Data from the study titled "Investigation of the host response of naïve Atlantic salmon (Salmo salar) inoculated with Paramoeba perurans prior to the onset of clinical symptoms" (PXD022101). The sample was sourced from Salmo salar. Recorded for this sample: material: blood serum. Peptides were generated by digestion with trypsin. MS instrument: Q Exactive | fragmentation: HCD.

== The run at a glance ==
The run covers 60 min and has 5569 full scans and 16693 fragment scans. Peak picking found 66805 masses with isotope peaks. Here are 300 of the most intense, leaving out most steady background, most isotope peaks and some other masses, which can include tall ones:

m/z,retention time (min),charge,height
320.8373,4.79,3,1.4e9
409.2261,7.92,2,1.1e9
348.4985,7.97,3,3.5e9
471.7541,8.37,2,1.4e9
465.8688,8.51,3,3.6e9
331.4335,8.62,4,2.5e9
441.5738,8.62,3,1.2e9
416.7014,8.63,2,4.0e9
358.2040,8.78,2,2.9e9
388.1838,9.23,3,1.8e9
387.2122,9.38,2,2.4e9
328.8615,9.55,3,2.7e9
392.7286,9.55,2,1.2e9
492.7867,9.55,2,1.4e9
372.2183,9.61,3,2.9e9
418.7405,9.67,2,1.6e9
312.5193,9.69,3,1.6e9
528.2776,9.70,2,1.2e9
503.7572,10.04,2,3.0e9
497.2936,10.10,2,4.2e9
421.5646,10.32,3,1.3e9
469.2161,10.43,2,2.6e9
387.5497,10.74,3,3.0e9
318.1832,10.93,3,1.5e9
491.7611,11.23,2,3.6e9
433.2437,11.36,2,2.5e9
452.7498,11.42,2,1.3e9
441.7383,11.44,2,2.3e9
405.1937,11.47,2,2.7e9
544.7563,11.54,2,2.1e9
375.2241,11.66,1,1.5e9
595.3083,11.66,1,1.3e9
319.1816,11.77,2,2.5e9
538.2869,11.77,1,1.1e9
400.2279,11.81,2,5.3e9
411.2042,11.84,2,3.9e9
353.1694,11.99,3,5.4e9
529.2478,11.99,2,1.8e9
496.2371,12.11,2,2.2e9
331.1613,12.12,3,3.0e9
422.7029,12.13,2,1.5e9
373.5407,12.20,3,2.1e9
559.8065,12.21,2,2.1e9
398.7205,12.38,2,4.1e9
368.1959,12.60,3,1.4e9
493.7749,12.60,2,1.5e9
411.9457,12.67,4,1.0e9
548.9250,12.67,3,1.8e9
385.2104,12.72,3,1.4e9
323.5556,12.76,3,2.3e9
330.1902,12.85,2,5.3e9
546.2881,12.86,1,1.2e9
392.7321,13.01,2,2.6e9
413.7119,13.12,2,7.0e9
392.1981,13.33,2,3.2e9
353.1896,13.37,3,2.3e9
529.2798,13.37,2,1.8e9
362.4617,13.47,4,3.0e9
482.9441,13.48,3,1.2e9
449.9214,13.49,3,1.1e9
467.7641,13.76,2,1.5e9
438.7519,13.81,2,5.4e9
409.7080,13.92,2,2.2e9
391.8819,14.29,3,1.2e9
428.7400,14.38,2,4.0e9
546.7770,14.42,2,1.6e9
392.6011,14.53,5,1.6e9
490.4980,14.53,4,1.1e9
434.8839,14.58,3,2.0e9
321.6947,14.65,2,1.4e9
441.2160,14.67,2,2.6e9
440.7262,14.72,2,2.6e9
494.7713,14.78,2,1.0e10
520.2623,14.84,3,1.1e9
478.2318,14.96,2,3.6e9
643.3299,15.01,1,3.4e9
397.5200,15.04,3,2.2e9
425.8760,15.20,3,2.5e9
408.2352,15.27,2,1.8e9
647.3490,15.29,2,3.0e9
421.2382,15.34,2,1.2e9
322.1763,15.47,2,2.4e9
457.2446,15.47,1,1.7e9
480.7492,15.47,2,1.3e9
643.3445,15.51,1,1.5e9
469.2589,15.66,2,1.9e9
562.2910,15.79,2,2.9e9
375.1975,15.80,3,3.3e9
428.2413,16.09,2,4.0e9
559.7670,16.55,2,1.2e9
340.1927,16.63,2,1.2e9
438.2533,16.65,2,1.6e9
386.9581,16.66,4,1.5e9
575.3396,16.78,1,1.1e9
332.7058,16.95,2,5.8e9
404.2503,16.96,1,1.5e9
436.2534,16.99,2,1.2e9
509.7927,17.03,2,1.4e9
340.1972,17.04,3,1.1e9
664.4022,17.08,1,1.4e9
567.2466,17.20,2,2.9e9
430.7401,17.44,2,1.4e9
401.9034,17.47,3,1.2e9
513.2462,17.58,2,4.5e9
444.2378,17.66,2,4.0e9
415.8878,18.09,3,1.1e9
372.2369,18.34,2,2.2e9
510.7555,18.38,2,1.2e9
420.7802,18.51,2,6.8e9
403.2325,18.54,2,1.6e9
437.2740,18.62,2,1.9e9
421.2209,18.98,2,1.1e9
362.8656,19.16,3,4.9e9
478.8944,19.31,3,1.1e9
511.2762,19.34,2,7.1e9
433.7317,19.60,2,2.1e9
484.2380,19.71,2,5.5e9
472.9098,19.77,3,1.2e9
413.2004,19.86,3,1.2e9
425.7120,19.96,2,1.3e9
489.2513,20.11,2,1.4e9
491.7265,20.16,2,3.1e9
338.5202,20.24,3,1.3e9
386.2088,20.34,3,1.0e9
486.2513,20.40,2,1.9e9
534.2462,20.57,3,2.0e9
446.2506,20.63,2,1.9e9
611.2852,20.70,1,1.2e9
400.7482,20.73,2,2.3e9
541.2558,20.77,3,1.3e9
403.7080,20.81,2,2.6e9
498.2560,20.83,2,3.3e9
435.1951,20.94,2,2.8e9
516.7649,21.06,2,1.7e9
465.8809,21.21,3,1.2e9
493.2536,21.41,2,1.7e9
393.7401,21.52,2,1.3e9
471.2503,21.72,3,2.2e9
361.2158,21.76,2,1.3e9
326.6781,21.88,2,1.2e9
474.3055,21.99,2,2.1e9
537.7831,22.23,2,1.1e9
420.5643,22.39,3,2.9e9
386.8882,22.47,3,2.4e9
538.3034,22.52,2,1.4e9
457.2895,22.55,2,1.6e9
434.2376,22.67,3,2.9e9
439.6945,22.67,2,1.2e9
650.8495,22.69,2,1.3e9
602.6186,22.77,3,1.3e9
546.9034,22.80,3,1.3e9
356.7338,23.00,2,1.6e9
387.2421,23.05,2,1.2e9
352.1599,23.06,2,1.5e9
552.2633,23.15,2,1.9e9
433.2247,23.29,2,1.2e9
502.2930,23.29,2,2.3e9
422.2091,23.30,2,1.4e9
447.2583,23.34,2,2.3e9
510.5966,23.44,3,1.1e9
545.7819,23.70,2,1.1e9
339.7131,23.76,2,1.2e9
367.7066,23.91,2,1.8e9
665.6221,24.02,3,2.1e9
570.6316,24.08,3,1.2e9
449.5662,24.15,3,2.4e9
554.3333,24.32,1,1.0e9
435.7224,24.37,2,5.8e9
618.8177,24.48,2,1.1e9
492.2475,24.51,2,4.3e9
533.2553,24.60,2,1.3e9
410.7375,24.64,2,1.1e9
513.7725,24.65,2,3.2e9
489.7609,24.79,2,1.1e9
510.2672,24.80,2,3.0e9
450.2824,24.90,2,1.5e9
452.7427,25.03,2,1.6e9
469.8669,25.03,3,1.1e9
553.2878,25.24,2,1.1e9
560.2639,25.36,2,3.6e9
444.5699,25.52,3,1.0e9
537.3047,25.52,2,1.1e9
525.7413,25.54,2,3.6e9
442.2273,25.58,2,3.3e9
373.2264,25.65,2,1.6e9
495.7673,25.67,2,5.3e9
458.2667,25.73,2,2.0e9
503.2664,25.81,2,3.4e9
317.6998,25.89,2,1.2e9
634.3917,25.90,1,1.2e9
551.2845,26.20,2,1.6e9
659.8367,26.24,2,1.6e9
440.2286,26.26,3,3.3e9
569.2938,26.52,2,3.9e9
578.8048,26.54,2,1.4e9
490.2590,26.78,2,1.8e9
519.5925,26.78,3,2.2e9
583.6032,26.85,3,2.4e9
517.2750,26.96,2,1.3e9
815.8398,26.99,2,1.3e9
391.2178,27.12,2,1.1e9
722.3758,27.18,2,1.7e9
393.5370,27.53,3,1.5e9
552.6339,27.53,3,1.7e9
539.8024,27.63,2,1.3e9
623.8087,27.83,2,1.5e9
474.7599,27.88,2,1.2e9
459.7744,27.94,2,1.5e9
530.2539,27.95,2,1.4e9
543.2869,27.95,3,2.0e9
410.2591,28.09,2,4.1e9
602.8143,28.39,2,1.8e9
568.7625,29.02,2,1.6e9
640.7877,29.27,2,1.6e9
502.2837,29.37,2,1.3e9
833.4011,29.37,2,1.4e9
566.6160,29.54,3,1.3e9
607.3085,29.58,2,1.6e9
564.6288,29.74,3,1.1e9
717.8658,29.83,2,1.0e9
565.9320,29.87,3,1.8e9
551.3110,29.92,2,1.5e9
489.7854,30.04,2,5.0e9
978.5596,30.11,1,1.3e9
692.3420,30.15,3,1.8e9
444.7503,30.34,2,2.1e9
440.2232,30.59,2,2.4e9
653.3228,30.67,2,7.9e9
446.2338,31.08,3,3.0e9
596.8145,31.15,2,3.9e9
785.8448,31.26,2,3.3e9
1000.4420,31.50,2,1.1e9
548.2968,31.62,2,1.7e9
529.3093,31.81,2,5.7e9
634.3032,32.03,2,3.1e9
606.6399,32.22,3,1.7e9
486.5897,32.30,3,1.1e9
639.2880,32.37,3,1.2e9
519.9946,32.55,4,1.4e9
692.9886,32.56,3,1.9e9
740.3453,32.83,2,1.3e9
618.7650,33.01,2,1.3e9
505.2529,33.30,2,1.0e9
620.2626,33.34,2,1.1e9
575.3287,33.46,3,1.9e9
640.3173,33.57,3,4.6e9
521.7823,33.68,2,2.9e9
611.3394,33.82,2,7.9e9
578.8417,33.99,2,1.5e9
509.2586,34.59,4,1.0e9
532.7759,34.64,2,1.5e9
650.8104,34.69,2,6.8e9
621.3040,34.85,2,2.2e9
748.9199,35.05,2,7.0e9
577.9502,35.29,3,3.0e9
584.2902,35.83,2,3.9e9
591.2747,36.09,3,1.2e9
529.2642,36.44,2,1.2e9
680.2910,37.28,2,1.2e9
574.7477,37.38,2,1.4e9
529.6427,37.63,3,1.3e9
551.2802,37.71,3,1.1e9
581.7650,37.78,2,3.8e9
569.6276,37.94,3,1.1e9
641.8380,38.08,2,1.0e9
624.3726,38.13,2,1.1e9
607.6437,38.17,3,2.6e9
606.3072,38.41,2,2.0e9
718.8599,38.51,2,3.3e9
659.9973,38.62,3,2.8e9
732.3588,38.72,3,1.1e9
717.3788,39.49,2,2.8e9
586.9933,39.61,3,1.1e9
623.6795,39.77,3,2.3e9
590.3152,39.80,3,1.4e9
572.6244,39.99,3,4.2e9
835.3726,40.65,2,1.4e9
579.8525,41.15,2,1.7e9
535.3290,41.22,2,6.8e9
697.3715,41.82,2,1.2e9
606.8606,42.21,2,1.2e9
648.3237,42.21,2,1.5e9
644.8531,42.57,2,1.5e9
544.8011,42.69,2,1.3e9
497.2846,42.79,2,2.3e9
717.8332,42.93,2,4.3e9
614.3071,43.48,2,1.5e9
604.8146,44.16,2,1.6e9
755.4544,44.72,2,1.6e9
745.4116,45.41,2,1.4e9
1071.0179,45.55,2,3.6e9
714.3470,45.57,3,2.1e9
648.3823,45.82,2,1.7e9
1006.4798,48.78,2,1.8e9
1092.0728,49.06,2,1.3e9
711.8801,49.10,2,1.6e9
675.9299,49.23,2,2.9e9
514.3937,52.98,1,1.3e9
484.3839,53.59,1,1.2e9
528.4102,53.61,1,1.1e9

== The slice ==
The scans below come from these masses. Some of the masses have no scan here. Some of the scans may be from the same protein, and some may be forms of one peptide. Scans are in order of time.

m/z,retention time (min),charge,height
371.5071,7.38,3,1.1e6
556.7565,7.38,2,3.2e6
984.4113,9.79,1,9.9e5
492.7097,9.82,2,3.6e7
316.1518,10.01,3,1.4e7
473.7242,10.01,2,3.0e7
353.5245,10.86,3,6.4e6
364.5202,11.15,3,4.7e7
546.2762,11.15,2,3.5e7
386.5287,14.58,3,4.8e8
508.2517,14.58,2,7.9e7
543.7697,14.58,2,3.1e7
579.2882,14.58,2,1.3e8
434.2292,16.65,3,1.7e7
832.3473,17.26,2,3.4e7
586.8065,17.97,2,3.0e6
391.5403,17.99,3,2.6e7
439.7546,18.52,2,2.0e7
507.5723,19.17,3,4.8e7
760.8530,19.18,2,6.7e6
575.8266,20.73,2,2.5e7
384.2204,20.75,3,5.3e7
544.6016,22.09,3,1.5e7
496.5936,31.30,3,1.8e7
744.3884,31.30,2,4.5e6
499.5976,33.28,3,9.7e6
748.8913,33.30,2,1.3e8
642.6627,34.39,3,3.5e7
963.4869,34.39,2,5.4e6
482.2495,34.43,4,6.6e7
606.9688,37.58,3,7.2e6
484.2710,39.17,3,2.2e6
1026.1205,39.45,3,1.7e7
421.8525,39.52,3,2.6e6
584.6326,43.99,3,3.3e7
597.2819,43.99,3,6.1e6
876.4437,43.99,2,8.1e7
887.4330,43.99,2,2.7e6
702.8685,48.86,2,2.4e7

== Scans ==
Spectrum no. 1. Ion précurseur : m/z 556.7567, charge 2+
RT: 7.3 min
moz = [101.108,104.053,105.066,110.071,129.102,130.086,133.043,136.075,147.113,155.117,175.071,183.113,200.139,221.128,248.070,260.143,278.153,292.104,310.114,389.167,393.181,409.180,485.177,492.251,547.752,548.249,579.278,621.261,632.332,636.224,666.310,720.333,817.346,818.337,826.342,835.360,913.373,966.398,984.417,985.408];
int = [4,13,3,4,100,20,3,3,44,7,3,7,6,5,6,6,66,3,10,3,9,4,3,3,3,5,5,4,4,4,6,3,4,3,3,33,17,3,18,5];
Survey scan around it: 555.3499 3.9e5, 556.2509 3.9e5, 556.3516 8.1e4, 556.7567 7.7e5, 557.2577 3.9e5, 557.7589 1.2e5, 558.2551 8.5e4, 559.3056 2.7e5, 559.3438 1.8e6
Interpretation: KASC[+57.0215]SSVDMK 99%
Annotation: 101.108 is a(1) | 104.053 is imm(M) | 129.102 is y(1)-H2O | 130.086 is y(1)-NH3 | 133.043 is imm(C(cam)) | 147.113 is y(1) | 175.071 is internal SS | 183.113 is b(2)-NH3 | 200.139 is b(2) | 248.070 is internal SC[+57.0215] | 260.143 is y(2)-H2O | 278.153 is y(2) | 389.167 is internal SSVD | 393.181 is y(3) | 409.180 is b(8)-H2O++ | 492.251 is y(4) | 547.752 is p-H2O++ | 548.249 is p-NH3++ | 579.278 is y(5) | 621.261 is b(6) | 666.310 is y(6) | 720.333 is b(7) | 817.346 is b(8)-H2O | 818.337 is b(8)-NH3 | 826.342 is y(7) | 835.360 is b(8) | 913.373 is y(8) | 966.398 is b(9) | 984.417 is y(9)

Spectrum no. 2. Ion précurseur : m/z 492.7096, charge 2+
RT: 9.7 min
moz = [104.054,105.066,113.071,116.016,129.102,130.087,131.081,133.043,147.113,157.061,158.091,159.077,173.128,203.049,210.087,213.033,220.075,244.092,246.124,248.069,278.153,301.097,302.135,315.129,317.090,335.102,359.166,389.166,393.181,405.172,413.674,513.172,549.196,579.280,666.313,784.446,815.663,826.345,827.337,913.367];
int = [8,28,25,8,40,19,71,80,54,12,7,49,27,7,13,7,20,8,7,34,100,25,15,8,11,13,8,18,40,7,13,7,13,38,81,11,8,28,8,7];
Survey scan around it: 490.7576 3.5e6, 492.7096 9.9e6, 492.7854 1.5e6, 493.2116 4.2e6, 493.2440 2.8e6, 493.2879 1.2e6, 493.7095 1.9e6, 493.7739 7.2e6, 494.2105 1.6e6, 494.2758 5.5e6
Compared with scan 1, this peptide measures about 128.09 Da lighter. Recurring here: that scan's y(1), y(2), y(3), y(5), y(6), y(7) and y(8).
Interpretation: ASC[+57.0215]SSVDMK 99%
Annotation: 104.054 is imm(M) | 129.102 is y(1)-H2O | 130.087 is y(1)-NH3 | 131.081 is a(2) | 133.043 is imm(C(cam)) | 147.113 is y(1) | 159.077 is b(2) | 220.075 is internal SC[+57.0215]-CO | 248.069 is internal SC[+57.0215] | 278.153 is y(2) | 301.097 is b(3)-H2O | 302.135 is internal SVD | 317.090 is internal SC[+57.0215]S-H2O | 335.102 is internal SC[+57.0215]S | 389.166 is internal SSVD | 393.181 is y(3) | 413.674 is y(7)++ | 579.280 is y(5) | 666.313 is y(6) | 826.345 is y(7) | 913.367 is y(8)

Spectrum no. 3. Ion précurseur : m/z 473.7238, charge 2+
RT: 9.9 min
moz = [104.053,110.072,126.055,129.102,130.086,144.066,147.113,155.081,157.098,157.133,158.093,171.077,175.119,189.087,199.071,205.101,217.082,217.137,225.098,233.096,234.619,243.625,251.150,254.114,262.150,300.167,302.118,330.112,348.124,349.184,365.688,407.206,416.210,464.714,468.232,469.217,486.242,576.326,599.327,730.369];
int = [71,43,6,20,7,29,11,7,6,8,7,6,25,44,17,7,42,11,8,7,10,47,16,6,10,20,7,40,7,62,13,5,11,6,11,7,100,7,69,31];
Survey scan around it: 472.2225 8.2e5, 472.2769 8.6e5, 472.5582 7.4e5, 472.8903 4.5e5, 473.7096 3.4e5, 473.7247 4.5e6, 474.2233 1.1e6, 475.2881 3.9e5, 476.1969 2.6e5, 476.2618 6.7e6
Interpretation: DTMLHSSR 99%
Annotation: 104.053 is imm(M) | 110.072 is imm(H) | 158.093 is y(1)-NH3 | 175.119 is y(1) | 189.087 is a(2) | 199.071 is b(2)-H2O | 205.101 is internal TM-CO | 217.082 is b(2) | 225.098 is internal HS | 233.096 is internal TM | 234.619 is y(4)-H2O++ | 243.625 is y(4)++ | 251.150 is internal LH | 262.150 is y(2) | 300.167 is y(5)++ | 330.112 is b(3)-H2O | 348.124 is b(3) | 349.184 is y(3) | 365.688 is y(6)++ | 407.206 is y(7)-H2O++ | 416.210 is y(7)++ | 468.232 is y(4)-H2O | 469.217 is y(4)-NH3 | 486.242 is y(4) | 599.327 is y(5) | 730.369 is y(6)

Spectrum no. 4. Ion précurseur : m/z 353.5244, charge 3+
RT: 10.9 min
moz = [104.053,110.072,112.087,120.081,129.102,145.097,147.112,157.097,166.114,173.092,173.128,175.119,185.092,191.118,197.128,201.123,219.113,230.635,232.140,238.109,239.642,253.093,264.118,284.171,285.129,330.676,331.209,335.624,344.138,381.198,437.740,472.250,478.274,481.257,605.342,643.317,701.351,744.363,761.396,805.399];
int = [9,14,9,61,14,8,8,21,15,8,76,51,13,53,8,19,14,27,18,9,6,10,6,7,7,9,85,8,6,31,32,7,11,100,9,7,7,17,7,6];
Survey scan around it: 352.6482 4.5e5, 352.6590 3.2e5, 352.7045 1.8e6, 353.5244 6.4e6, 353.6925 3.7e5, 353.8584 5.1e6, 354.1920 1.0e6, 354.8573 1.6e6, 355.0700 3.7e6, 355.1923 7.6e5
Interpretation: PSITAEERR 99%
Annotation: 112.087 is imm(R-NH3) | 145.097 is internal TA-CO | 157.097 is a(2) | 166.114 is y(2)++ | 173.092 is internal TA | 173.128 is internal SI-CO | 175.119 is y(1) | 185.092 is b(2) | 201.123 is internal SI | 230.635 is y(3)++ | 330.676 is y(5)++ | 381.198 is y(6)++ | 437.740 is y(7)++ | 472.250 is y(8)-H2O++ | 481.257 is y(8)++ | 643.317 is y(5)-NH3 | 744.363 is y(6)-NH3 | 761.396 is y(6)

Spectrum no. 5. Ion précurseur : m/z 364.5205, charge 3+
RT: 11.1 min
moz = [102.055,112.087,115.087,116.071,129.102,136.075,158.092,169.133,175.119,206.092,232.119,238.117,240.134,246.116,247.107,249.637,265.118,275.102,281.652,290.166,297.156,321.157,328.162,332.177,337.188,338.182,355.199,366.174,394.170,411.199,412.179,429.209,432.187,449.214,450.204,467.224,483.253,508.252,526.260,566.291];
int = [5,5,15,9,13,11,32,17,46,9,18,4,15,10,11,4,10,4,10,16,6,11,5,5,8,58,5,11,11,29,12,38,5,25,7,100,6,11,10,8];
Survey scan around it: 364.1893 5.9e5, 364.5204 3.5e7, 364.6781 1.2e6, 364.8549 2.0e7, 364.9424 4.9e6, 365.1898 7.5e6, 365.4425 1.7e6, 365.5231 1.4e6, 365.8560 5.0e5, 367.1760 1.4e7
Interpretation: EKGNPVEYR 99%
Annotation: 102.055 is a(1) | 112.087 is imm(R-NH3) | 136.075 is imm(Y) | 158.092 is y(1)-NH3 | 175.119 is y(1) | 240.134 is b(2)-H2O | 297.156 is b(3)-H2O | 321.157 is y(2)-NH3 | 332.177 is y(5)++ | 338.182 is y(2) | 411.199 is b(4)-H2O | 412.179 is b(4)-NH3 | 429.209 is b(4) | 449.214 is y(3)-H2O | 467.224 is y(3) | 508.252 is b(5)-H2O | 526.260 is b(5) | 566.291 is y(4)

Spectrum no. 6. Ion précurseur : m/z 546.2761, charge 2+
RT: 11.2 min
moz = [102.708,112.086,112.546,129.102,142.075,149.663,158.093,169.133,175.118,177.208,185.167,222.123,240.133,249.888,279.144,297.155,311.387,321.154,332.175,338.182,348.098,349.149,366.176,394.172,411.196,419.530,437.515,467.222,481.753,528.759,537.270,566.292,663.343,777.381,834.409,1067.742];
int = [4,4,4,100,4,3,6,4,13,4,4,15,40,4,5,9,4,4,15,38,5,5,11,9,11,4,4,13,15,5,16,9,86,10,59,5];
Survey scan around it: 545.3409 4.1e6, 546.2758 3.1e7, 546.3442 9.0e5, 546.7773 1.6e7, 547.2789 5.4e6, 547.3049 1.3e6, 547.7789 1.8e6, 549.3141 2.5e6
Same neutral mass as scan 5, in a different charge state and at about the same time. The peaks in common include scan 5's y(1), y(2), y(3), y(4) and y(5)++.
Interpretation: EKGNPVEYR 99%
Annotation: 112.086 is imm(R-NH3) | 158.093 is y(1)-NH3 | 175.118 is y(1) | 240.133 is b(2)-H2O | 297.155 is b(3)-H2O | 321.154 is y(2)-NH3 | 332.175 is y(5)++ | 338.182 is y(2) | 411.196 is b(4)-H2O | 467.222 is y(3) | 481.753 is y(8)++ | 537.270 is p-H2O++ | 566.292 is y(4) | 663.343 is y(5) | 777.381 is y(6) | 834.409 is y(7)

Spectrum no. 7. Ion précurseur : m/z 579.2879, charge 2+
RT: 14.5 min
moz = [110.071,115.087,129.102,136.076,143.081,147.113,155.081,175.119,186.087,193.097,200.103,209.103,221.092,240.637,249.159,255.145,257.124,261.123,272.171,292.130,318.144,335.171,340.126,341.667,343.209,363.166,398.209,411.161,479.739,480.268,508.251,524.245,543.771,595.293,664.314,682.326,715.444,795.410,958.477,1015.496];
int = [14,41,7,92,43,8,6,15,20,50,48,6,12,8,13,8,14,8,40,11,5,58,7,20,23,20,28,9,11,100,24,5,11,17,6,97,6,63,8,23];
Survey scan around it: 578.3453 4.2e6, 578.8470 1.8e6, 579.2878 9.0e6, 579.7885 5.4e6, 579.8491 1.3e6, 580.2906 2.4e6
Interpretation: AAGYISDHAPR 99%
Annotation: 110.071 is imm(H) | 115.087 is a(2) | 136.076 is imm(Y) | 143.081 is b(2) | 175.119 is y(1) | 193.097 is internal GY-CO | 200.103 is b(3) | 209.103 is internal HA | 221.092 is internal GY | 255.145 is y(2)-NH3 | 272.171 is y(2) | 292.130 is internal AGY | 335.171 is a(4) | 340.126 is internal SDH | 341.667 is y(6)++ | 343.209 is y(3) | 363.166 is b(4) | 398.209 is y(7)++ | 411.161 is internal SDHA | 479.739 is y(8)++ | 480.268 is y(4) | 508.251 is y(9)++ | 543.771 is y(10)++ | 595.293 is y(5) | 664.314 is y(6)-H2O | 682.326 is y(6) | 795.410 is y(7) | 958.477 is y(8) | 1015.496 is y(9)

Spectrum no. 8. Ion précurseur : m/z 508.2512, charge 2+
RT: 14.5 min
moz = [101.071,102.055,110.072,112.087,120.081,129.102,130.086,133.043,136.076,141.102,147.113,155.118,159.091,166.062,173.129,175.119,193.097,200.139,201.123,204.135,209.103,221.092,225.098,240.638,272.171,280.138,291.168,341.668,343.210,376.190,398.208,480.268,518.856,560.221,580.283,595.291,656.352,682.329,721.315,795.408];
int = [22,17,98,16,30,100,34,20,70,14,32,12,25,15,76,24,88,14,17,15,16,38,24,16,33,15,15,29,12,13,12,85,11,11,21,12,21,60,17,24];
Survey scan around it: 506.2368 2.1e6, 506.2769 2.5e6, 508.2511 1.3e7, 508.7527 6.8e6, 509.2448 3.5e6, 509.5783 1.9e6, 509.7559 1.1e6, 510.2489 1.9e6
Relative to scan 7, this peptide measures about 142.07 Da lighter. The two peak together, so the shorter may have broken off the longer in the ion source. Shared peaks include scan 7's y(2), y(3), y(4), y(5), y(6), y(6)++, y(7) and y(7)++. Moved by the same mass: scan 7's b(4) to 221.092 (b(2) here).
Interpretation: GYISDHAPR 99%
Annotation: 110.072 is imm(H) | 112.087 is imm(R-NH3) | 136.076 is imm(Y) | 173.129 is internal IS-CO | 175.119 is y(1) | 193.097 is a(2) | 201.123 is internal IS | 209.103 is internal HA | 221.092 is b(2) | 240.638 is y(4)++ | 272.171 is y(2) | 341.668 is y(6)++ | 343.210 is y(3) | 398.208 is y(7)++ | 480.268 is y(4) | 595.291 is y(5) | 682.329 is y(6) | 795.408 is y(7)

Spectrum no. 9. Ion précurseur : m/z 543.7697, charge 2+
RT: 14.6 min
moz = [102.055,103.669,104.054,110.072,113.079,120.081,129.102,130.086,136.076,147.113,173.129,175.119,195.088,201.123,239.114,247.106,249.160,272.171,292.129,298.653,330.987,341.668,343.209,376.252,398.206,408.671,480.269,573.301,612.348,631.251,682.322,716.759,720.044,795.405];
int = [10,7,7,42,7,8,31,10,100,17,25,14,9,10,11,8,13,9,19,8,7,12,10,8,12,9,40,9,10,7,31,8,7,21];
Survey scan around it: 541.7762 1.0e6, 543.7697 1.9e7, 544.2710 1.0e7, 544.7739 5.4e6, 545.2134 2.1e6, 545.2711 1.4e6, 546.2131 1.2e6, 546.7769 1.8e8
Against scan 7, the neutral mass is about 71.04 Da lighter. The two peak together, so the shorter may have broken off the longer in the ion source. Recurring here: that scan's y(1), y(2), y(3), y(4), y(6), y(6)++, y(7) and y(7)++. Shifted by that mass: scan 7's b(4) to 292.129 (b(3) here).
Interpretation: AGYISDHAPR 99%
Annotation: 110.072 is imm(H) | 136.076 is imm(Y) | 173.129 is internal IS-CO | 175.119 is y(1) | 201.123 is internal IS | 272.171 is y(2) | 292.129 is b(3) | 341.668 is y(6)++ | 343.209 is y(3) | 398.206 is y(7)++ | 480.269 is y(4) | 682.322 is y(6) | 795.405 is y(7)

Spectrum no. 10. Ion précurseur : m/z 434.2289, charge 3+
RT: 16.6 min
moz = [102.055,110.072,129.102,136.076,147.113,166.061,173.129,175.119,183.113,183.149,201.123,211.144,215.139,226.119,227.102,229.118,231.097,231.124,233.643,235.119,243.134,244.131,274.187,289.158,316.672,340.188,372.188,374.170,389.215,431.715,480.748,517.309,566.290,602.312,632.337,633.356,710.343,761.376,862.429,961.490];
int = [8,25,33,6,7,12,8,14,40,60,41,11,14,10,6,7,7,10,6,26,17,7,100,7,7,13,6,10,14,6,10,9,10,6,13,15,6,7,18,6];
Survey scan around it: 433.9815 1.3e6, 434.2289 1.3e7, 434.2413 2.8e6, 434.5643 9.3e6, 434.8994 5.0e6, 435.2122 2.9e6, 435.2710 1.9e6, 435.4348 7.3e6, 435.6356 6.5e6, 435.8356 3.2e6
Interpretation: PIEVTEDKDVR 99%
Annotation: 102.055 is imm(E) | 173.129 is internal VT-CO | 175.119 is y(1) | 183.113 is internal VT-H2O | 183.149 is a(2) | 201.123 is internal VT | 211.144 is b(2) | 215.139 is internal IE-CO | 229.118 is internal EV | 231.097 is internal TE | 243.134 is internal IE | 244.131 is internal DK | 274.187 is y(2) | 316.672 is y(5)++ | 340.188 is b(3) | 372.188 is y(3)-NH3 | 389.215 is y(3) | 431.715 is y(7)++ | 517.309 is y(4) | 602.312 is y(10)++ | 632.337 is y(5) | 761.376 is y(6) | 862.429 is y(7) | 961.490 is y(8)

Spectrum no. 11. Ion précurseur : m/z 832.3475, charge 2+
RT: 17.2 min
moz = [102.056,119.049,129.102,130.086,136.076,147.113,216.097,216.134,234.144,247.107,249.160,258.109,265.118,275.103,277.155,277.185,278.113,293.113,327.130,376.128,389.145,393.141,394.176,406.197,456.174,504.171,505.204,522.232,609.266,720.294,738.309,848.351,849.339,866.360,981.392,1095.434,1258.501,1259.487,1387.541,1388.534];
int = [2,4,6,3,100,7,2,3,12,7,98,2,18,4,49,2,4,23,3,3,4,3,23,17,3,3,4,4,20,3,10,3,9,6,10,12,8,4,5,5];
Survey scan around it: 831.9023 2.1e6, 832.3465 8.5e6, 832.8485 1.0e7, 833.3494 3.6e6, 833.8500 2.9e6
Interpretation: IYEYNDQESQC[+57.0215]SK 99%
Annotation: 102.056 is imm(E) | 129.102 is y(1)-H2O | 130.086 is y(1)-NH3 | 136.076 is imm(Y) | 147.113 is y(1) | 216.097 is internal SQ | 216.134 is y(2)-H2O | 234.144 is y(2) | 249.160 is a(2) | 258.109 is internal QE | 265.118 is internal YE-CO | 275.103 is internal YE-H2O | 277.155 is b(2) | 278.113 is internal YN | 293.113 is internal YE | 376.128 is internal SQC[+57.0215] | 393.141 is internal YND | 394.176 is y(3) | 406.197 is b(3) | 456.174 is internal YEY | 505.204 is y(4)-NH3 | 522.232 is y(4) | 609.266 is y(5) | 720.294 is y(6)-H2O | 738.309 is y(6) | 848.351 is y(7)-H2O | 849.339 is y(7)-NH3 | 866.360 is y(7) | 981.392 is y(8) | 1095.434 is y(9) | 1258.501 is y(10) | 1387.541 is y(11) | 1388.534 is y(11) M+1

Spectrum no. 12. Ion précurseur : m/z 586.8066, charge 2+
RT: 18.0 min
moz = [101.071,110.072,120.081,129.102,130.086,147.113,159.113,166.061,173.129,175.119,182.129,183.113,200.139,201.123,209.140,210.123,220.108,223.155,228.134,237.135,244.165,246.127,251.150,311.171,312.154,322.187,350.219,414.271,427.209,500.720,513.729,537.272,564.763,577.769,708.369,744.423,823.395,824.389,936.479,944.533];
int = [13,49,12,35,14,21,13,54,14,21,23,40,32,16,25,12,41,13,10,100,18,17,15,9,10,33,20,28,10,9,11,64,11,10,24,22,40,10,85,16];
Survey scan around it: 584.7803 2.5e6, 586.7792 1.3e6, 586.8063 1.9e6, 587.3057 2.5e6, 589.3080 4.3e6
Interpretation: VHLDEKEFR 99%
Annotation: 110.072 is imm(H) | 120.081 is imm(F) | 175.119 is y(1) | 209.140 is a(2) | 223.155 is internal HL-CO | 237.135 is b(2) | 251.150 is internal HL | 322.187 is y(2) | 350.219 is b(3) | 537.272 is y(8)++ | 708.369 is y(5) | 823.395 is y(6) | 936.479 is y(7)

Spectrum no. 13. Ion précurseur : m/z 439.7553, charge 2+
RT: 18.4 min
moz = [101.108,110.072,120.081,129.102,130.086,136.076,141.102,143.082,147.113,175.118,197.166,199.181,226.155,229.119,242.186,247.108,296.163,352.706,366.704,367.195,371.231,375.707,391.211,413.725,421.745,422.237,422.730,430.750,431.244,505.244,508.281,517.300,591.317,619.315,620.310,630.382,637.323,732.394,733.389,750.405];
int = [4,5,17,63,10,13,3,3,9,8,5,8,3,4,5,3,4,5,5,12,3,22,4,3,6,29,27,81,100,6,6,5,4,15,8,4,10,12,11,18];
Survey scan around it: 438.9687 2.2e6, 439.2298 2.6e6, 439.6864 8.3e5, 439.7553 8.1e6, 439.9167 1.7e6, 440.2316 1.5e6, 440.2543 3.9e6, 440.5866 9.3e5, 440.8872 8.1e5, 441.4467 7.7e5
Interpretation: KLETM[+15.9949]IK 98%
Annotation: 101.108 is a(1) | 129.102 is y(1)-H2O | 130.086 is y(1)-NH3 | 147.113 is y(1) | 242.186 is b(2) | 366.704 is b(6)++ | 367.195 is y(6)-NH3++ | 371.231 is b(3) | 375.707 is y(6)++ | 430.750 is p-H2O++ | 431.244 is p-NH3++ | 508.281 is y(4) | 591.317 is a(5) | 619.315 is b(5) | 637.323 is y(5) | 732.394 is b(6) | 733.389 is y(6)-NH3 | 750.405 is y(6)

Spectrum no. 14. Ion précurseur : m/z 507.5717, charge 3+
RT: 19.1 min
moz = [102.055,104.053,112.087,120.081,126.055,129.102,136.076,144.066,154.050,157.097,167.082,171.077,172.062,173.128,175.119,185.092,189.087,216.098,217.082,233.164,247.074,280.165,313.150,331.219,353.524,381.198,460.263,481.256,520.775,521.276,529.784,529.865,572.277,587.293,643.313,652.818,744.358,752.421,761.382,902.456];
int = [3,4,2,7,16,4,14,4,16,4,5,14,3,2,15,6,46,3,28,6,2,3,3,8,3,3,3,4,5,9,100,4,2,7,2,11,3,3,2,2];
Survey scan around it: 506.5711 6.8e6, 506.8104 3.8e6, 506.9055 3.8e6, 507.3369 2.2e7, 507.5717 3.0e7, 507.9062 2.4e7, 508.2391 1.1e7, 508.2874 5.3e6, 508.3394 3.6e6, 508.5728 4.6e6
Against scan 4, this peptide measures about 462.14 Da heavier. Shared peaks include that scan's y(1), y(6), y(6)++ and y(8)++.
Interpretation: SEMDPSITAEERR 99%
Annotation: 102.055 is imm(E) | 104.053 is imm(M) | 112.087 is imm(R-NH3) | 157.097 is internal PS-CO | 167.082 is internal PS-H2O | 175.119 is y(1) | 185.092 is internal PS | 189.087 is a(2) | 217.082 is b(2) | 247.074 is internal MD | 331.219 is y(2) | 381.198 is y(6)++ | 460.263 is y(3) | 481.256 is y(8)++ | 520.775 is y(9)-H2O++ | 521.276 is y(9)-NH3++ | 529.784 is y(9)++ | 572.277 is y(4)-NH3 | 587.293 is y(10)++ | 643.313 is y(5)-NH3 | 652.818 is y(11)++ | 744.358 is y(6)-NH3 | 761.382 is y(6)

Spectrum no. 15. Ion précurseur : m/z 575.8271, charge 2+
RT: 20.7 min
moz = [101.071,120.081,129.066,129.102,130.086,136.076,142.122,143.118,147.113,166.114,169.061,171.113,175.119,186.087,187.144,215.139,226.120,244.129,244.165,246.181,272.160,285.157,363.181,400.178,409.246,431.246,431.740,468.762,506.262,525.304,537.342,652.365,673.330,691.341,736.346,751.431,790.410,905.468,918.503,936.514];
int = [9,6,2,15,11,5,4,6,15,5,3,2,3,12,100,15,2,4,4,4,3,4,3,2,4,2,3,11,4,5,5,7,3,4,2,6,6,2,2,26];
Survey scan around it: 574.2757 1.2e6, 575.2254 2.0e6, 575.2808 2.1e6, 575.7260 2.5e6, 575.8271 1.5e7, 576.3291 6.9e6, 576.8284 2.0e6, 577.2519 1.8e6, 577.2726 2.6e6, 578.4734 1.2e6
Interpretation: TLGQVDKYVK 99%
Annotation: 101.071 is imm(Q) | 129.102 is y(1)-H2O | 130.086 is y(1)-NH3 | 136.076 is imm(Y) | 143.118 is internal LG-CO | 147.113 is y(1) | 171.113 is internal LG | 186.087 is internal GQ | 187.144 is a(2) | 215.139 is b(2) | 244.129 is internal DK | 244.165 is a(3) | 246.181 is y(2) | 272.160 is b(3) | 285.157 is internal GQV | 409.246 is y(3) | 431.246 is y(7)-H2O++ | 431.740 is y(7)-NH3++ | 468.762 is y(8)++ | 506.262 is internal VDKY | 525.304 is y(9)++ | 537.342 is y(4) | 652.365 is y(5) | 751.431 is y(6) | 905.468 is b(8) | 918.503 is y(8)-H2O | 936.514 is y(8)

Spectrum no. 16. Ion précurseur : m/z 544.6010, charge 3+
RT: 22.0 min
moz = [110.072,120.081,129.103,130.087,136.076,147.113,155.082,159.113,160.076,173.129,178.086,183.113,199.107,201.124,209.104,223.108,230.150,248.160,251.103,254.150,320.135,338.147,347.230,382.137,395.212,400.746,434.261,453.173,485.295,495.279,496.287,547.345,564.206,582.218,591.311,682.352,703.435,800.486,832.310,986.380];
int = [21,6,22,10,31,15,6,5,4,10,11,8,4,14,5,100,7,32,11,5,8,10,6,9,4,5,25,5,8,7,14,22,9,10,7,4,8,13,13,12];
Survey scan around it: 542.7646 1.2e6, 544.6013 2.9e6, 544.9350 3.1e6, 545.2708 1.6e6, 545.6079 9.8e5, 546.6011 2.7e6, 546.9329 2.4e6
Interpretation: SYEAHEDPGVISVTK 99%
Annotation: 110.072 is imm(H) | 129.103 is y(1)-H2O | 130.087 is y(1)-NH3 | 136.076 is imm(Y) | 147.113 is y(1) | 155.082 is internal PG | 173.129 is internal IS-CO | 183.113 is internal IS-H2O | 201.124 is internal IS | 209.104 is internal AH | 223.108 is a(2) | 230.150 is y(2)-H2O | 248.160 is y(2) | 251.103 is b(2) | 254.150 is internal PGV | 320.135 is internal EAH-H2O | 338.147 is internal EAH | 347.230 is y(3) | 382.137 is internal HED | 400.746 is y(8)++ | 434.261 is y(4) | 453.173 is internal AHED | 547.345 is y(5) | 591.311 is y(11)++ | 682.352 is y(13)-H2O++ | 703.435 is y(7) | 800.486 is y(8) | 832.310 is b(7) | 986.380 is b(9)

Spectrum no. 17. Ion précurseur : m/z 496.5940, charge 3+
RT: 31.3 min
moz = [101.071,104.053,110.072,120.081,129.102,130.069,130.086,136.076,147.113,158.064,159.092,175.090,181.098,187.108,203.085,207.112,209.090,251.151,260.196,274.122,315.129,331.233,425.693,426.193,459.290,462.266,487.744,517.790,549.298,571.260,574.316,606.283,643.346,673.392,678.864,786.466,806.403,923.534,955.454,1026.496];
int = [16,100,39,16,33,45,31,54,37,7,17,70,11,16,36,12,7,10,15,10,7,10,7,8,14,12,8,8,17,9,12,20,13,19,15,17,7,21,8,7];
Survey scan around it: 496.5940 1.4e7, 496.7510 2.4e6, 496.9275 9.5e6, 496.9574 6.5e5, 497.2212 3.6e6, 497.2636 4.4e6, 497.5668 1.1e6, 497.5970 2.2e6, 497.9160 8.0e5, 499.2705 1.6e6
Interpretation: MAAYQHLVDQAIK 99%
Annotation: 101.071 is imm(Q) | 104.053 is imm(M) | 110.072 is imm(H) | 129.102 is y(1)-H2O | 130.086 is y(1)-NH3 | 136.076 is imm(Y) | 147.113 is y(1) | 175.090 is a(2) | 203.085 is b(2) | 251.151 is internal HL | 260.196 is y(2) | 274.122 is b(3) | 315.129 is internal DQA | 331.233 is y(3) | 459.290 is y(4) | 462.266 is y(8)++ | 517.790 is y(9)-NH3++ | 574.316 is y(5) | 606.283 is b(11)-NH3++ | 643.346 is y(11)++ | 673.392 is y(6) | 678.864 is y(12)++ | 786.466 is y(7) | 923.534 is y(8)

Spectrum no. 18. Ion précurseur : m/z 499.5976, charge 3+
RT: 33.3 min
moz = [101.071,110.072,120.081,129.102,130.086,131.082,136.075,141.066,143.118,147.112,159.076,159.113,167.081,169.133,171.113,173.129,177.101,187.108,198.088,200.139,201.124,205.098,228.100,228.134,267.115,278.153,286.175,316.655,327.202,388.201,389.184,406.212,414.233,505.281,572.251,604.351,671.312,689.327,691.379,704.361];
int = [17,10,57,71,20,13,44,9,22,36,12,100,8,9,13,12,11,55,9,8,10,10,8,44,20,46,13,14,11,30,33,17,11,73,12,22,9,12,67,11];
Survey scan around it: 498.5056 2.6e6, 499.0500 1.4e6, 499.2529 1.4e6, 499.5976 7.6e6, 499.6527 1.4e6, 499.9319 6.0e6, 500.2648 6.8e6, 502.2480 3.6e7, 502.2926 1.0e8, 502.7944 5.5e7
Interpretation: VSTGFGTGVSVVQMK 99%
Annotation: 101.071 is imm(Q) | 120.081 is imm(F) | 129.102 is y(1)-H2O | 130.086 is y(1)-NH3 | 131.082 is internal TG-CO | 141.066 is internal TG-H2O | 147.112 is y(1) | 159.076 is internal TG | 159.113 is a(2) | 177.101 is internal GF-CO | 187.108 is b(2) | 200.139 is internal VQ-CO | 205.098 is internal GF | 228.134 is internal VQ | 278.153 is y(2) | 286.175 is internal VSV | 327.202 is internal VVQ | 388.201 is y(3)-H2O | 389.184 is y(3)-NH3 | 406.212 is y(3) | 414.233 is internal SVVQ | 505.281 is y(4) | 604.351 is y(5) | 689.327 is b(8)-H2O | 691.379 is y(6)

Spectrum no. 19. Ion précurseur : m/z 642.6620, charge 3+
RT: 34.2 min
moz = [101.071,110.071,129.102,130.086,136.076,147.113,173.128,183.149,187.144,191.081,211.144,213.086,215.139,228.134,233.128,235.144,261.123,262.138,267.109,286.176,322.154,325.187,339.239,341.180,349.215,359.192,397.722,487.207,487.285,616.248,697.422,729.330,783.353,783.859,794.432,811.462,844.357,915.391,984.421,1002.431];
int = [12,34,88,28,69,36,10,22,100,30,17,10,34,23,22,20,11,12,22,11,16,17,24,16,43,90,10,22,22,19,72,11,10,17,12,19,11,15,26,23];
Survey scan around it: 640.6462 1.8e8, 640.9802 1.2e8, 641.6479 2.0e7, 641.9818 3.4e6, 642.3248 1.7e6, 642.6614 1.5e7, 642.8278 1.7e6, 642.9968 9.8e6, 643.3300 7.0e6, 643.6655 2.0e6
Interpretation: YWHEIDASLNPLKPDK 99%
Annotation: 110.071 is imm(H) | 129.102 is y(1)-H2O | 130.086 is y(1)-NH3 | 136.076 is imm(Y) | 147.113 is y(1) | 183.149 is internal PL-CO | 211.144 is internal PL | 213.086 is internal PD | 228.134 is internal LN | 235.144 is y(4)-H2O++ | 262.138 is y(2) | 267.109 is internal HE | 322.154 is a(2) | 325.187 is internal LNP | 339.239 is internal PLK | 341.180 is y(3)-H2O | 349.215 is y(6)++ | 359.192 is y(3) | 397.722 is y(7)-NH3++ | 487.207 is b(3) | 487.285 is y(4) | 616.248 is b(4) | 697.422 is y(6) | 729.330 is b(5) | 794.432 is y(7)-NH3 | 811.462 is y(7) | 844.357 is b(6) | 915.391 is b(7) | 984.421 is b(8)-H2O | 1002.431 is b(8)

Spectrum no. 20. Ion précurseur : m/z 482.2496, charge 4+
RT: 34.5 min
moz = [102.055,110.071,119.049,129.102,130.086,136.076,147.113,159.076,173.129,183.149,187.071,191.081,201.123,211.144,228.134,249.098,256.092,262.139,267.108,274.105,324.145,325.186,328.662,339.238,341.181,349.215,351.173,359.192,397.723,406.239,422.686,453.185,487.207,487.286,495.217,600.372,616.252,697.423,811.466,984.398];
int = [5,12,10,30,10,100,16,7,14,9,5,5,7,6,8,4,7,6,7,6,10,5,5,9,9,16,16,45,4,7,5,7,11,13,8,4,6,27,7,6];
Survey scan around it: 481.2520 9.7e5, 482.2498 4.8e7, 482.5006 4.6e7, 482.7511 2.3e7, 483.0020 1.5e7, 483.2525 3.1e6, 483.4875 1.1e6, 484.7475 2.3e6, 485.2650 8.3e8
Same neutral mass as scan 19, in a different charge state and at about the same time. Shared peaks include scan 19's b(4), y(1), y(2), y(3), y(4), y(6), y(6)++ and y(7).
Interpretation: YWHEIDASLNPLKPDK 99%
Annotation: 102.055 is imm(E) | 110.071 is imm(H) | 129.102 is y(1)-H2O | 130.086 is y(1)-NH3 | 136.076 is imm(Y) | 147.113 is y(1) | 159.076 is internal AS | 173.129 is internal SL-CO | 183.149 is internal PL-CO | 187.071 is internal DA | 201.123 is internal SL | 211.144 is internal PL | 228.134 is internal LN | 249.098 is internal HE-H2O | 256.092 is internal DAS-H2O | 262.139 is y(2) | 267.108 is internal HE | 274.105 is internal DAS | 324.145 is internal WH | 325.186 is internal LNP | 339.238 is internal PLK | 341.181 is y(3)-H2O | 349.215 is y(6)++ | 359.192 is y(3) | 397.723 is y(7)-NH3++ | 406.239 is y(7)++ | 422.686 is b(6)++ | 453.185 is internal WHE | 487.207 is b(3) | 487.286 is y(4) | 495.217 is internal HEID | 600.372 is y(5) | 616.252 is b(4) | 697.423 is y(6) | 811.466 is y(7)

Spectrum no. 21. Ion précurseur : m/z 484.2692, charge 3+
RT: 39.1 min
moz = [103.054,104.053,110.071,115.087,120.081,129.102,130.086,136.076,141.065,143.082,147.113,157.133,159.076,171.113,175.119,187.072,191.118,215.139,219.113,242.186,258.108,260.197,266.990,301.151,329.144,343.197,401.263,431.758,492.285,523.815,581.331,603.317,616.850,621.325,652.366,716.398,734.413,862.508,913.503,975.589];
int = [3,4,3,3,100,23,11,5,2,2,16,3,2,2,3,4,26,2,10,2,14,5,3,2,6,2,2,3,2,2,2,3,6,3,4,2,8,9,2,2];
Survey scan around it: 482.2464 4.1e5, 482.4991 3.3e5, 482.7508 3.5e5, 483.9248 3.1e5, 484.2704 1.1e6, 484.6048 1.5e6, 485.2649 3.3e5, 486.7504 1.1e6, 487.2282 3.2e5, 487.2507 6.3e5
Interpretation: FAADAIKLETMIK 99%
Annotation: 104.053 is imm(M) | 115.087 is internal AA-CO | 120.081 is imm(F) | 129.102 is y(1)-H2O | 130.086 is y(1)-NH3 | 143.082 is internal AA | 147.113 is y(1) | 159.076 is internal AD-CO | 187.072 is internal AD | 191.118 is a(2) | 219.113 is b(2) | 242.186 is y(2)-H2O | 258.108 is internal AAD | 260.197 is y(2) | 329.144 is internal AADA | 431.758 is y(7)++ | 492.285 is y(4) | 523.815 is y(9)++ | 581.331 is y(10)++ | 603.317 is y(5)-H2O | 616.850 is y(11)++ | 621.325 is y(5) | 652.366 is y(12)++ | 716.398 is y(6)-H2O | 734.413 is y(6) | 862.508 is y(7) | 975.589 is y(8)

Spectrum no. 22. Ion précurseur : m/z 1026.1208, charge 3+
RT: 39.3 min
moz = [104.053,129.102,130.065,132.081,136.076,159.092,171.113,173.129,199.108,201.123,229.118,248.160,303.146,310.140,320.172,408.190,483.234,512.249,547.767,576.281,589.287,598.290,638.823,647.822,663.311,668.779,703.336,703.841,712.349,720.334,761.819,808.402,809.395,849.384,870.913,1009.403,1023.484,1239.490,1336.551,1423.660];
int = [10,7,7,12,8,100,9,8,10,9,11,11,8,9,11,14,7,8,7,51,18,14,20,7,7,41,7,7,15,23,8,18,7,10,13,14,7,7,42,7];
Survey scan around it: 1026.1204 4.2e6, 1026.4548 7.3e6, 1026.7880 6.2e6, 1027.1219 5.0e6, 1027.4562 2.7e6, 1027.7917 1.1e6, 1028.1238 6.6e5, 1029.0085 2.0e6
Interpretation: YRYPLDSQATVEMWPTEC[+57.0215]EGSPAC[+57.0215]TK 99%
Annotation: 104.053 is imm(M) | 129.102 is y(1)-H2O | 136.076 is imm(Y) | 159.092 is imm(W) | 171.113 is internal PT-CO | 173.129 is internal TV-CO | 199.108 is internal PT | 201.123 is internal TV | 229.118 is internal LD | 248.160 is y(2) | 303.146 is b(2)-NH3 | 320.172 is b(2) | 408.190 is y(3) | 483.234 is b(3) | 512.249 is b(8)++ | 547.767 is b(9)++ | 576.281 is y(5) | 589.287 is b(10)-H2O++ | 598.290 is b(10)++ | 638.823 is b(11)-H2O++ | 647.822 is b(11)++ | 663.311 is y(6) | 668.779 is y(12)++ | 703.336 is b(12)-H2O++ | 703.841 is b(12)-NH3++ | 712.349 is b(12)++ | 720.334 is y(7) | 761.819 is y(13)++ | 808.402 is b(6) | 849.384 is y(8) | 870.913 is b(14)++ | 1009.403 is y(9) | 1023.484 is b(8) | 1239.490 is y(11) | 1336.551 is y(12)

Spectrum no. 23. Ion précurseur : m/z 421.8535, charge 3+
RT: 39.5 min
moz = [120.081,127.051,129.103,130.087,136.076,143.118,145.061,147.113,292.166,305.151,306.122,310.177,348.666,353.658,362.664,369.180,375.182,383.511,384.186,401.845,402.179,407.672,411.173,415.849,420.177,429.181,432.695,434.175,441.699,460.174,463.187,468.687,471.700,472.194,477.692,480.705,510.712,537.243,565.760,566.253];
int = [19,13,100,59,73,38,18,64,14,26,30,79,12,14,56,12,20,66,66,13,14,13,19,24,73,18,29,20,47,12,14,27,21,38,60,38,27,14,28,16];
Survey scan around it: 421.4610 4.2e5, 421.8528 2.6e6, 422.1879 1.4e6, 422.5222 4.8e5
Interpretation: no confident match

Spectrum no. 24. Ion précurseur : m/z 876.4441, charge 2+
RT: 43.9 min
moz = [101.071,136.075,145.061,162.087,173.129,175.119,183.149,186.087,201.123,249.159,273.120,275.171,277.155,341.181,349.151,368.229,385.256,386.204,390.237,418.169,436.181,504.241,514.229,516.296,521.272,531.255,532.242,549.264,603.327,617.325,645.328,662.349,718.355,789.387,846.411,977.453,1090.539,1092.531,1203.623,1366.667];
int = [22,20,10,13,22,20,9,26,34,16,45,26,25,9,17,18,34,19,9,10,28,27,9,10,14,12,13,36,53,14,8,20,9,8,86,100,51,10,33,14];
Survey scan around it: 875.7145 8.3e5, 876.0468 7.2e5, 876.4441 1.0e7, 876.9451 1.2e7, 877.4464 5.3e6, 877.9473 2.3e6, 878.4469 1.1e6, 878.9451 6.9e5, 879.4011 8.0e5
Interpretation: ISGQYLIMGADSMPIR 99%
Annotation: 101.071 is imm(Q) | 136.075 is imm(Y) | 145.061 is internal SG | 173.129 is a(2) | 175.119 is y(1) | 186.087 is internal GQ | 201.123 is b(2) | 249.159 is internal YL-CO | 273.120 is internal SGQ | 277.155 is internal YL | 349.151 is internal GQY | 368.229 is y(3)-NH3 | 385.256 is y(3) | 386.204 is b(4) | 390.237 is internal YLI | 436.181 is internal SGQY | 516.296 is y(4) | 521.272 is a(5) | 531.255 is b(5)-H2O | 532.242 is b(5)-NH3 | 549.264 is b(5) | 603.327 is y(5) | 645.328 is b(6)-NH3 | 662.349 is b(6) | 718.355 is y(6) | 789.387 is y(7) | 846.411 is y(8) | 977.453 is y(9) | 1090.539 is y(10) | 1203.623 is y(11)

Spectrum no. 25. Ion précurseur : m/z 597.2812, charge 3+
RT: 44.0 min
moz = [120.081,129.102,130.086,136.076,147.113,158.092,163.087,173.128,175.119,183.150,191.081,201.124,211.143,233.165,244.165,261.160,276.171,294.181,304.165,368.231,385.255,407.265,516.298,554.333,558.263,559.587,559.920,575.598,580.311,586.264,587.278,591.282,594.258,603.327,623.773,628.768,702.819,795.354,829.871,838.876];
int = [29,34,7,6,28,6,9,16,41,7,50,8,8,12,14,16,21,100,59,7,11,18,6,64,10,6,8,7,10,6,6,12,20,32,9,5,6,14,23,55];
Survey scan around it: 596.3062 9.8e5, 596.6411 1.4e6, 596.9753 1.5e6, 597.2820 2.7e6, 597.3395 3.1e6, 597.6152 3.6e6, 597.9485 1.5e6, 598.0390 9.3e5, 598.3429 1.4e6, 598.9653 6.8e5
Interpretation: ISGQYLIMGADSMPIR plus a calcium ion in place of two protons (+37.947 Da), site not determined 40%
Annotation: 136.076 is imm(Y) | 158.092 is y(1)-NH3 | 173.128 is a(2) | 175.119 is y(1) | 201.124 is b(2) | 368.231 is y(3)-NH3 | 385.255 is y(3) | 516.298 is y(4) | 559.587 is y(15)+++ | 559.920 is y(15)+++ M+1 | 591.282 is p-H2O+++ | 603.327 is y(5) | 702.819 is y(12)++ | 795.354 is y(14)++ | 829.871 is y(15)-H2O++ | 838.876 is y(15)++

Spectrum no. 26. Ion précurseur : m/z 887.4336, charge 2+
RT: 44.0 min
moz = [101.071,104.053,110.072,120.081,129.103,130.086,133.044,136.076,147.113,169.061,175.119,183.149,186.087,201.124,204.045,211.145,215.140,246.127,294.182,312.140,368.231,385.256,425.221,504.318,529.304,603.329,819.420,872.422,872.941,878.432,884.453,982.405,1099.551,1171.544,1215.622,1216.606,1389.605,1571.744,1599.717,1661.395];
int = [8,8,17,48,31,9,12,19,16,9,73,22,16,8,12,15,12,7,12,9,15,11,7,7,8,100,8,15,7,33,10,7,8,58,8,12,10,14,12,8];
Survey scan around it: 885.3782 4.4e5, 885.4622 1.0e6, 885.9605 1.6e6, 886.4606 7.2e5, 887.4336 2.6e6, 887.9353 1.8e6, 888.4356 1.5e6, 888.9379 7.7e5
Interpretation: unidentified

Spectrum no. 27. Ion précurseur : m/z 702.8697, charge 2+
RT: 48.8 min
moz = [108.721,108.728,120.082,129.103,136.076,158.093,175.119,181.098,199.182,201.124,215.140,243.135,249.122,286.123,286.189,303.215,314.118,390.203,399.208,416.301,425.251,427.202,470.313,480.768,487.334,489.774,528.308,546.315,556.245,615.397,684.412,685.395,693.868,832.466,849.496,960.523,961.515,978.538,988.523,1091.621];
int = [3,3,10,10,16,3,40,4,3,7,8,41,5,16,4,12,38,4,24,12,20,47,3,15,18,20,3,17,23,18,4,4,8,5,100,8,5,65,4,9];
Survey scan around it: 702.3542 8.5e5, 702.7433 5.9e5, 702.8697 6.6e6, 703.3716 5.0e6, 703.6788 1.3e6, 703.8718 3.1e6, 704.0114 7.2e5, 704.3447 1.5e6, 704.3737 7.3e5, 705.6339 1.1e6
Interpretation: C[+39.9949]GLLEFSQALKR 70%
Annotation: 120.082 is imm(F) | 158.093 is y(1)-NH3 | 175.119 is y(1) | 215.140 is internal LE-CO | 243.135 is internal LE | 286.123 is a(3) | 286.189 is y(2)-NH3 | 303.215 is y(2) | 314.118 is b(3) | 390.203 is internal LEF | 399.208 is a(4) | 416.301 is y(3) | 425.251 is y(7)++ | 427.202 is b(4) | 470.313 is y(4)-NH3 | 480.768 is y(8)-H2O++ | 487.334 is y(4) | 489.774 is y(8)++ | 546.315 is y(9)++ | 556.245 is b(5) | 615.397 is y(5) | 684.412 is y(6)-H2O | 685.395 is y(6)-NH3 | 693.868 is p-H2O++ | 832.466 is y(7)-NH3 | 849.496 is y(7) | 960.523 is y(8)-H2O | 961.515 is y(8)-NH3 | 978.538 is y(8) | 1091.621 is y(9)

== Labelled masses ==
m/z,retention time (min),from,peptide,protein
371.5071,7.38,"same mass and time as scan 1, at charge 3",KASC[+57.0215]SSVDMK,Complement C5 isoform X1 (A0A1S3PRG9)
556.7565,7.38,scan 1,KASC[+57.0215]SSVDMK,Complement C5 isoform X1 (A0A1S3PRG9)
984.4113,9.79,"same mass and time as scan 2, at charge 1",ASC[+57.0215]SSVDMK,Complement C5 isoform X1 (A0A1S3PRG9)
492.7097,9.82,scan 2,ASC[+57.0215]SSVDMK,Complement C5 isoform X1 (A0A1S3PRG9)
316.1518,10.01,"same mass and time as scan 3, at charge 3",DTMLHSSR,Complement C5 isoform X1 (A0A1S3PRG9)
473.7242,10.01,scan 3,DTMLHSSR,Complement C5 isoform X1 (A0A1S3PRG9)
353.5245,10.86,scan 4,PSITAEERR,Complement C5 isoform X1 (A0A1S3PRG9)
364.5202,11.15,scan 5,EKGNPVEYR,Complement C5 isoform X1 (A0A1S3PRG9)
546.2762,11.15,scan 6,EKGNPVEYR,Complement C5 isoform X1 (A0A1S3PRG9)
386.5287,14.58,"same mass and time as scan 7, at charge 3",AAGYISDHAPR,Complement C5 isoform X1 (A0A1S3PRG9)
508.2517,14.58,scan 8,GYISDHAPR,Complement C5 isoform X1 (A0A1S3PRG9)
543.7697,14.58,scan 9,AGYISDHAPR,Complement C5 isoform X1 (A0A1S3PRG9)
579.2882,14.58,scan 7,AAGYISDHAPR,Complement C5 isoform X1 (A0A1S3PRG9)
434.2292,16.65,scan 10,PIEVTEDKDVR,Complement C5 isoform X1 (A0A1S3PRG9)
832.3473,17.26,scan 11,IYEYNDQESQC[+57.0215]SK,Complement C5 isoform X1 (A0A1S3PRG9)
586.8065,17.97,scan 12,VHLDEKEFR,Transaldolase (A0ABM3E089)
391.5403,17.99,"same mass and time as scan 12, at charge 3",VHLDEKEFR,Transaldolase (A0ABM3E089)
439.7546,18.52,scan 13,KLETM[+15.9949]IK,Transaldolase (A0ABM3E089)
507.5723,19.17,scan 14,SEMDPSITAEERR,Complement C5 isoform X1 (A0A1S3PRG9)
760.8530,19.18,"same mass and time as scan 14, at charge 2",SEMDPSITAEERR,Complement C5 isoform X1 (A0A1S3PRG9)
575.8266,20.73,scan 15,TLGQVDKYVK,Complement C5 isoform X1 (A0A1S3PRG9)
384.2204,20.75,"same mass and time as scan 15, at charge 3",TLGQVDKYVK,Complement C5 isoform X1 (A0A1S3PRG9)
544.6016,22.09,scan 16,SYEAHEDPGVISVTK,Transaldolase (A0ABM3E089)
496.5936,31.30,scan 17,MAAYQHLVDQAIK,Transaldolase (A0ABM3E089)
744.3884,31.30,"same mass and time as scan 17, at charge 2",MAAYQHLVDQAIK,Transaldolase (A0ABM3E089)
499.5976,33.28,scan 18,VSTGFGTGVSVVQMK,Complement C5 isoform X1 (A0A1S3PRG9)
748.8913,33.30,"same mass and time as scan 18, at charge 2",VSTGFGTGVSVVQMK,Complement C5 isoform X1 (A0A1S3PRG9)
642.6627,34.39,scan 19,YWHEIDASLNPLKPDK,Complement C5 isoform X1 (A0A1S3PRG9)
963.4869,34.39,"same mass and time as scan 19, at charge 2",YWHEIDASLNPLKPDK,Complement C5 isoform X1 (A0A1S3PRG9)
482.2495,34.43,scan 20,YWHEIDASLNPLKPDK,Complement C5 isoform X1 (A0A1S3PRG9)
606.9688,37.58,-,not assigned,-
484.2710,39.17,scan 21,FAADAIKLETMIK,Transaldolase (A0ABM3E089)
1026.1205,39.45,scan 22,YRYPLDSQATVEMWPTEC[+57.0215]EGSPAC[+57.0215]TK,Complement C5 isoform X1 (A0A1S3PRG9)
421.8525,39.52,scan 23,not assigned,-
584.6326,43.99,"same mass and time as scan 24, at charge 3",ISGQYLIMGADSMPIR,Complement C5 isoform X1 (A0A1S3PRG9)
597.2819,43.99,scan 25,ISGQYLIMGADSMPIR + a calcium ion in place of two protons (+37.947 Da) (site open) (only a guess),"Complement C5 isoform X1 (A0A1S3PRG9), if the peptide is right"
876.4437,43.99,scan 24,ISGQYLIMGADSMPIR,Complement C5 isoform X1 (A0A1S3PRG9)
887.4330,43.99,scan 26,not assigned,-
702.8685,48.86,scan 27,C[+39.9949]GLLEFSQALKR (uncertain),"Complement C5 isoform X1 (A0A1S3PRG9), if the peptide is right"

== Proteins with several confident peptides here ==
- Scans 1, 2, 3, 4, 5, 6, 7, 8, 9, 10, 11, 14, 15, 18, 19, 20, 22 and 24: 16 peptides of Complement C5 isoform X1 (c5, A0A1S3PRG9). These scans cover residues 1101-1110, 1186-1196, 1233-1257, 1353-1378, 1408-1415, 1509-1521, 1552-1564, 1618-1643 and 1650-1675 of its 1692 residues. Scans 25 and 27 may belong here too.
- Scans 12, 13, 16, 17 and 21: 5 peptides of Transaldolase (LOC106587773, A0ABM3E089). These scans cover residues 56-68, 206-220, 288-296 and 316-328 of its 338 residues.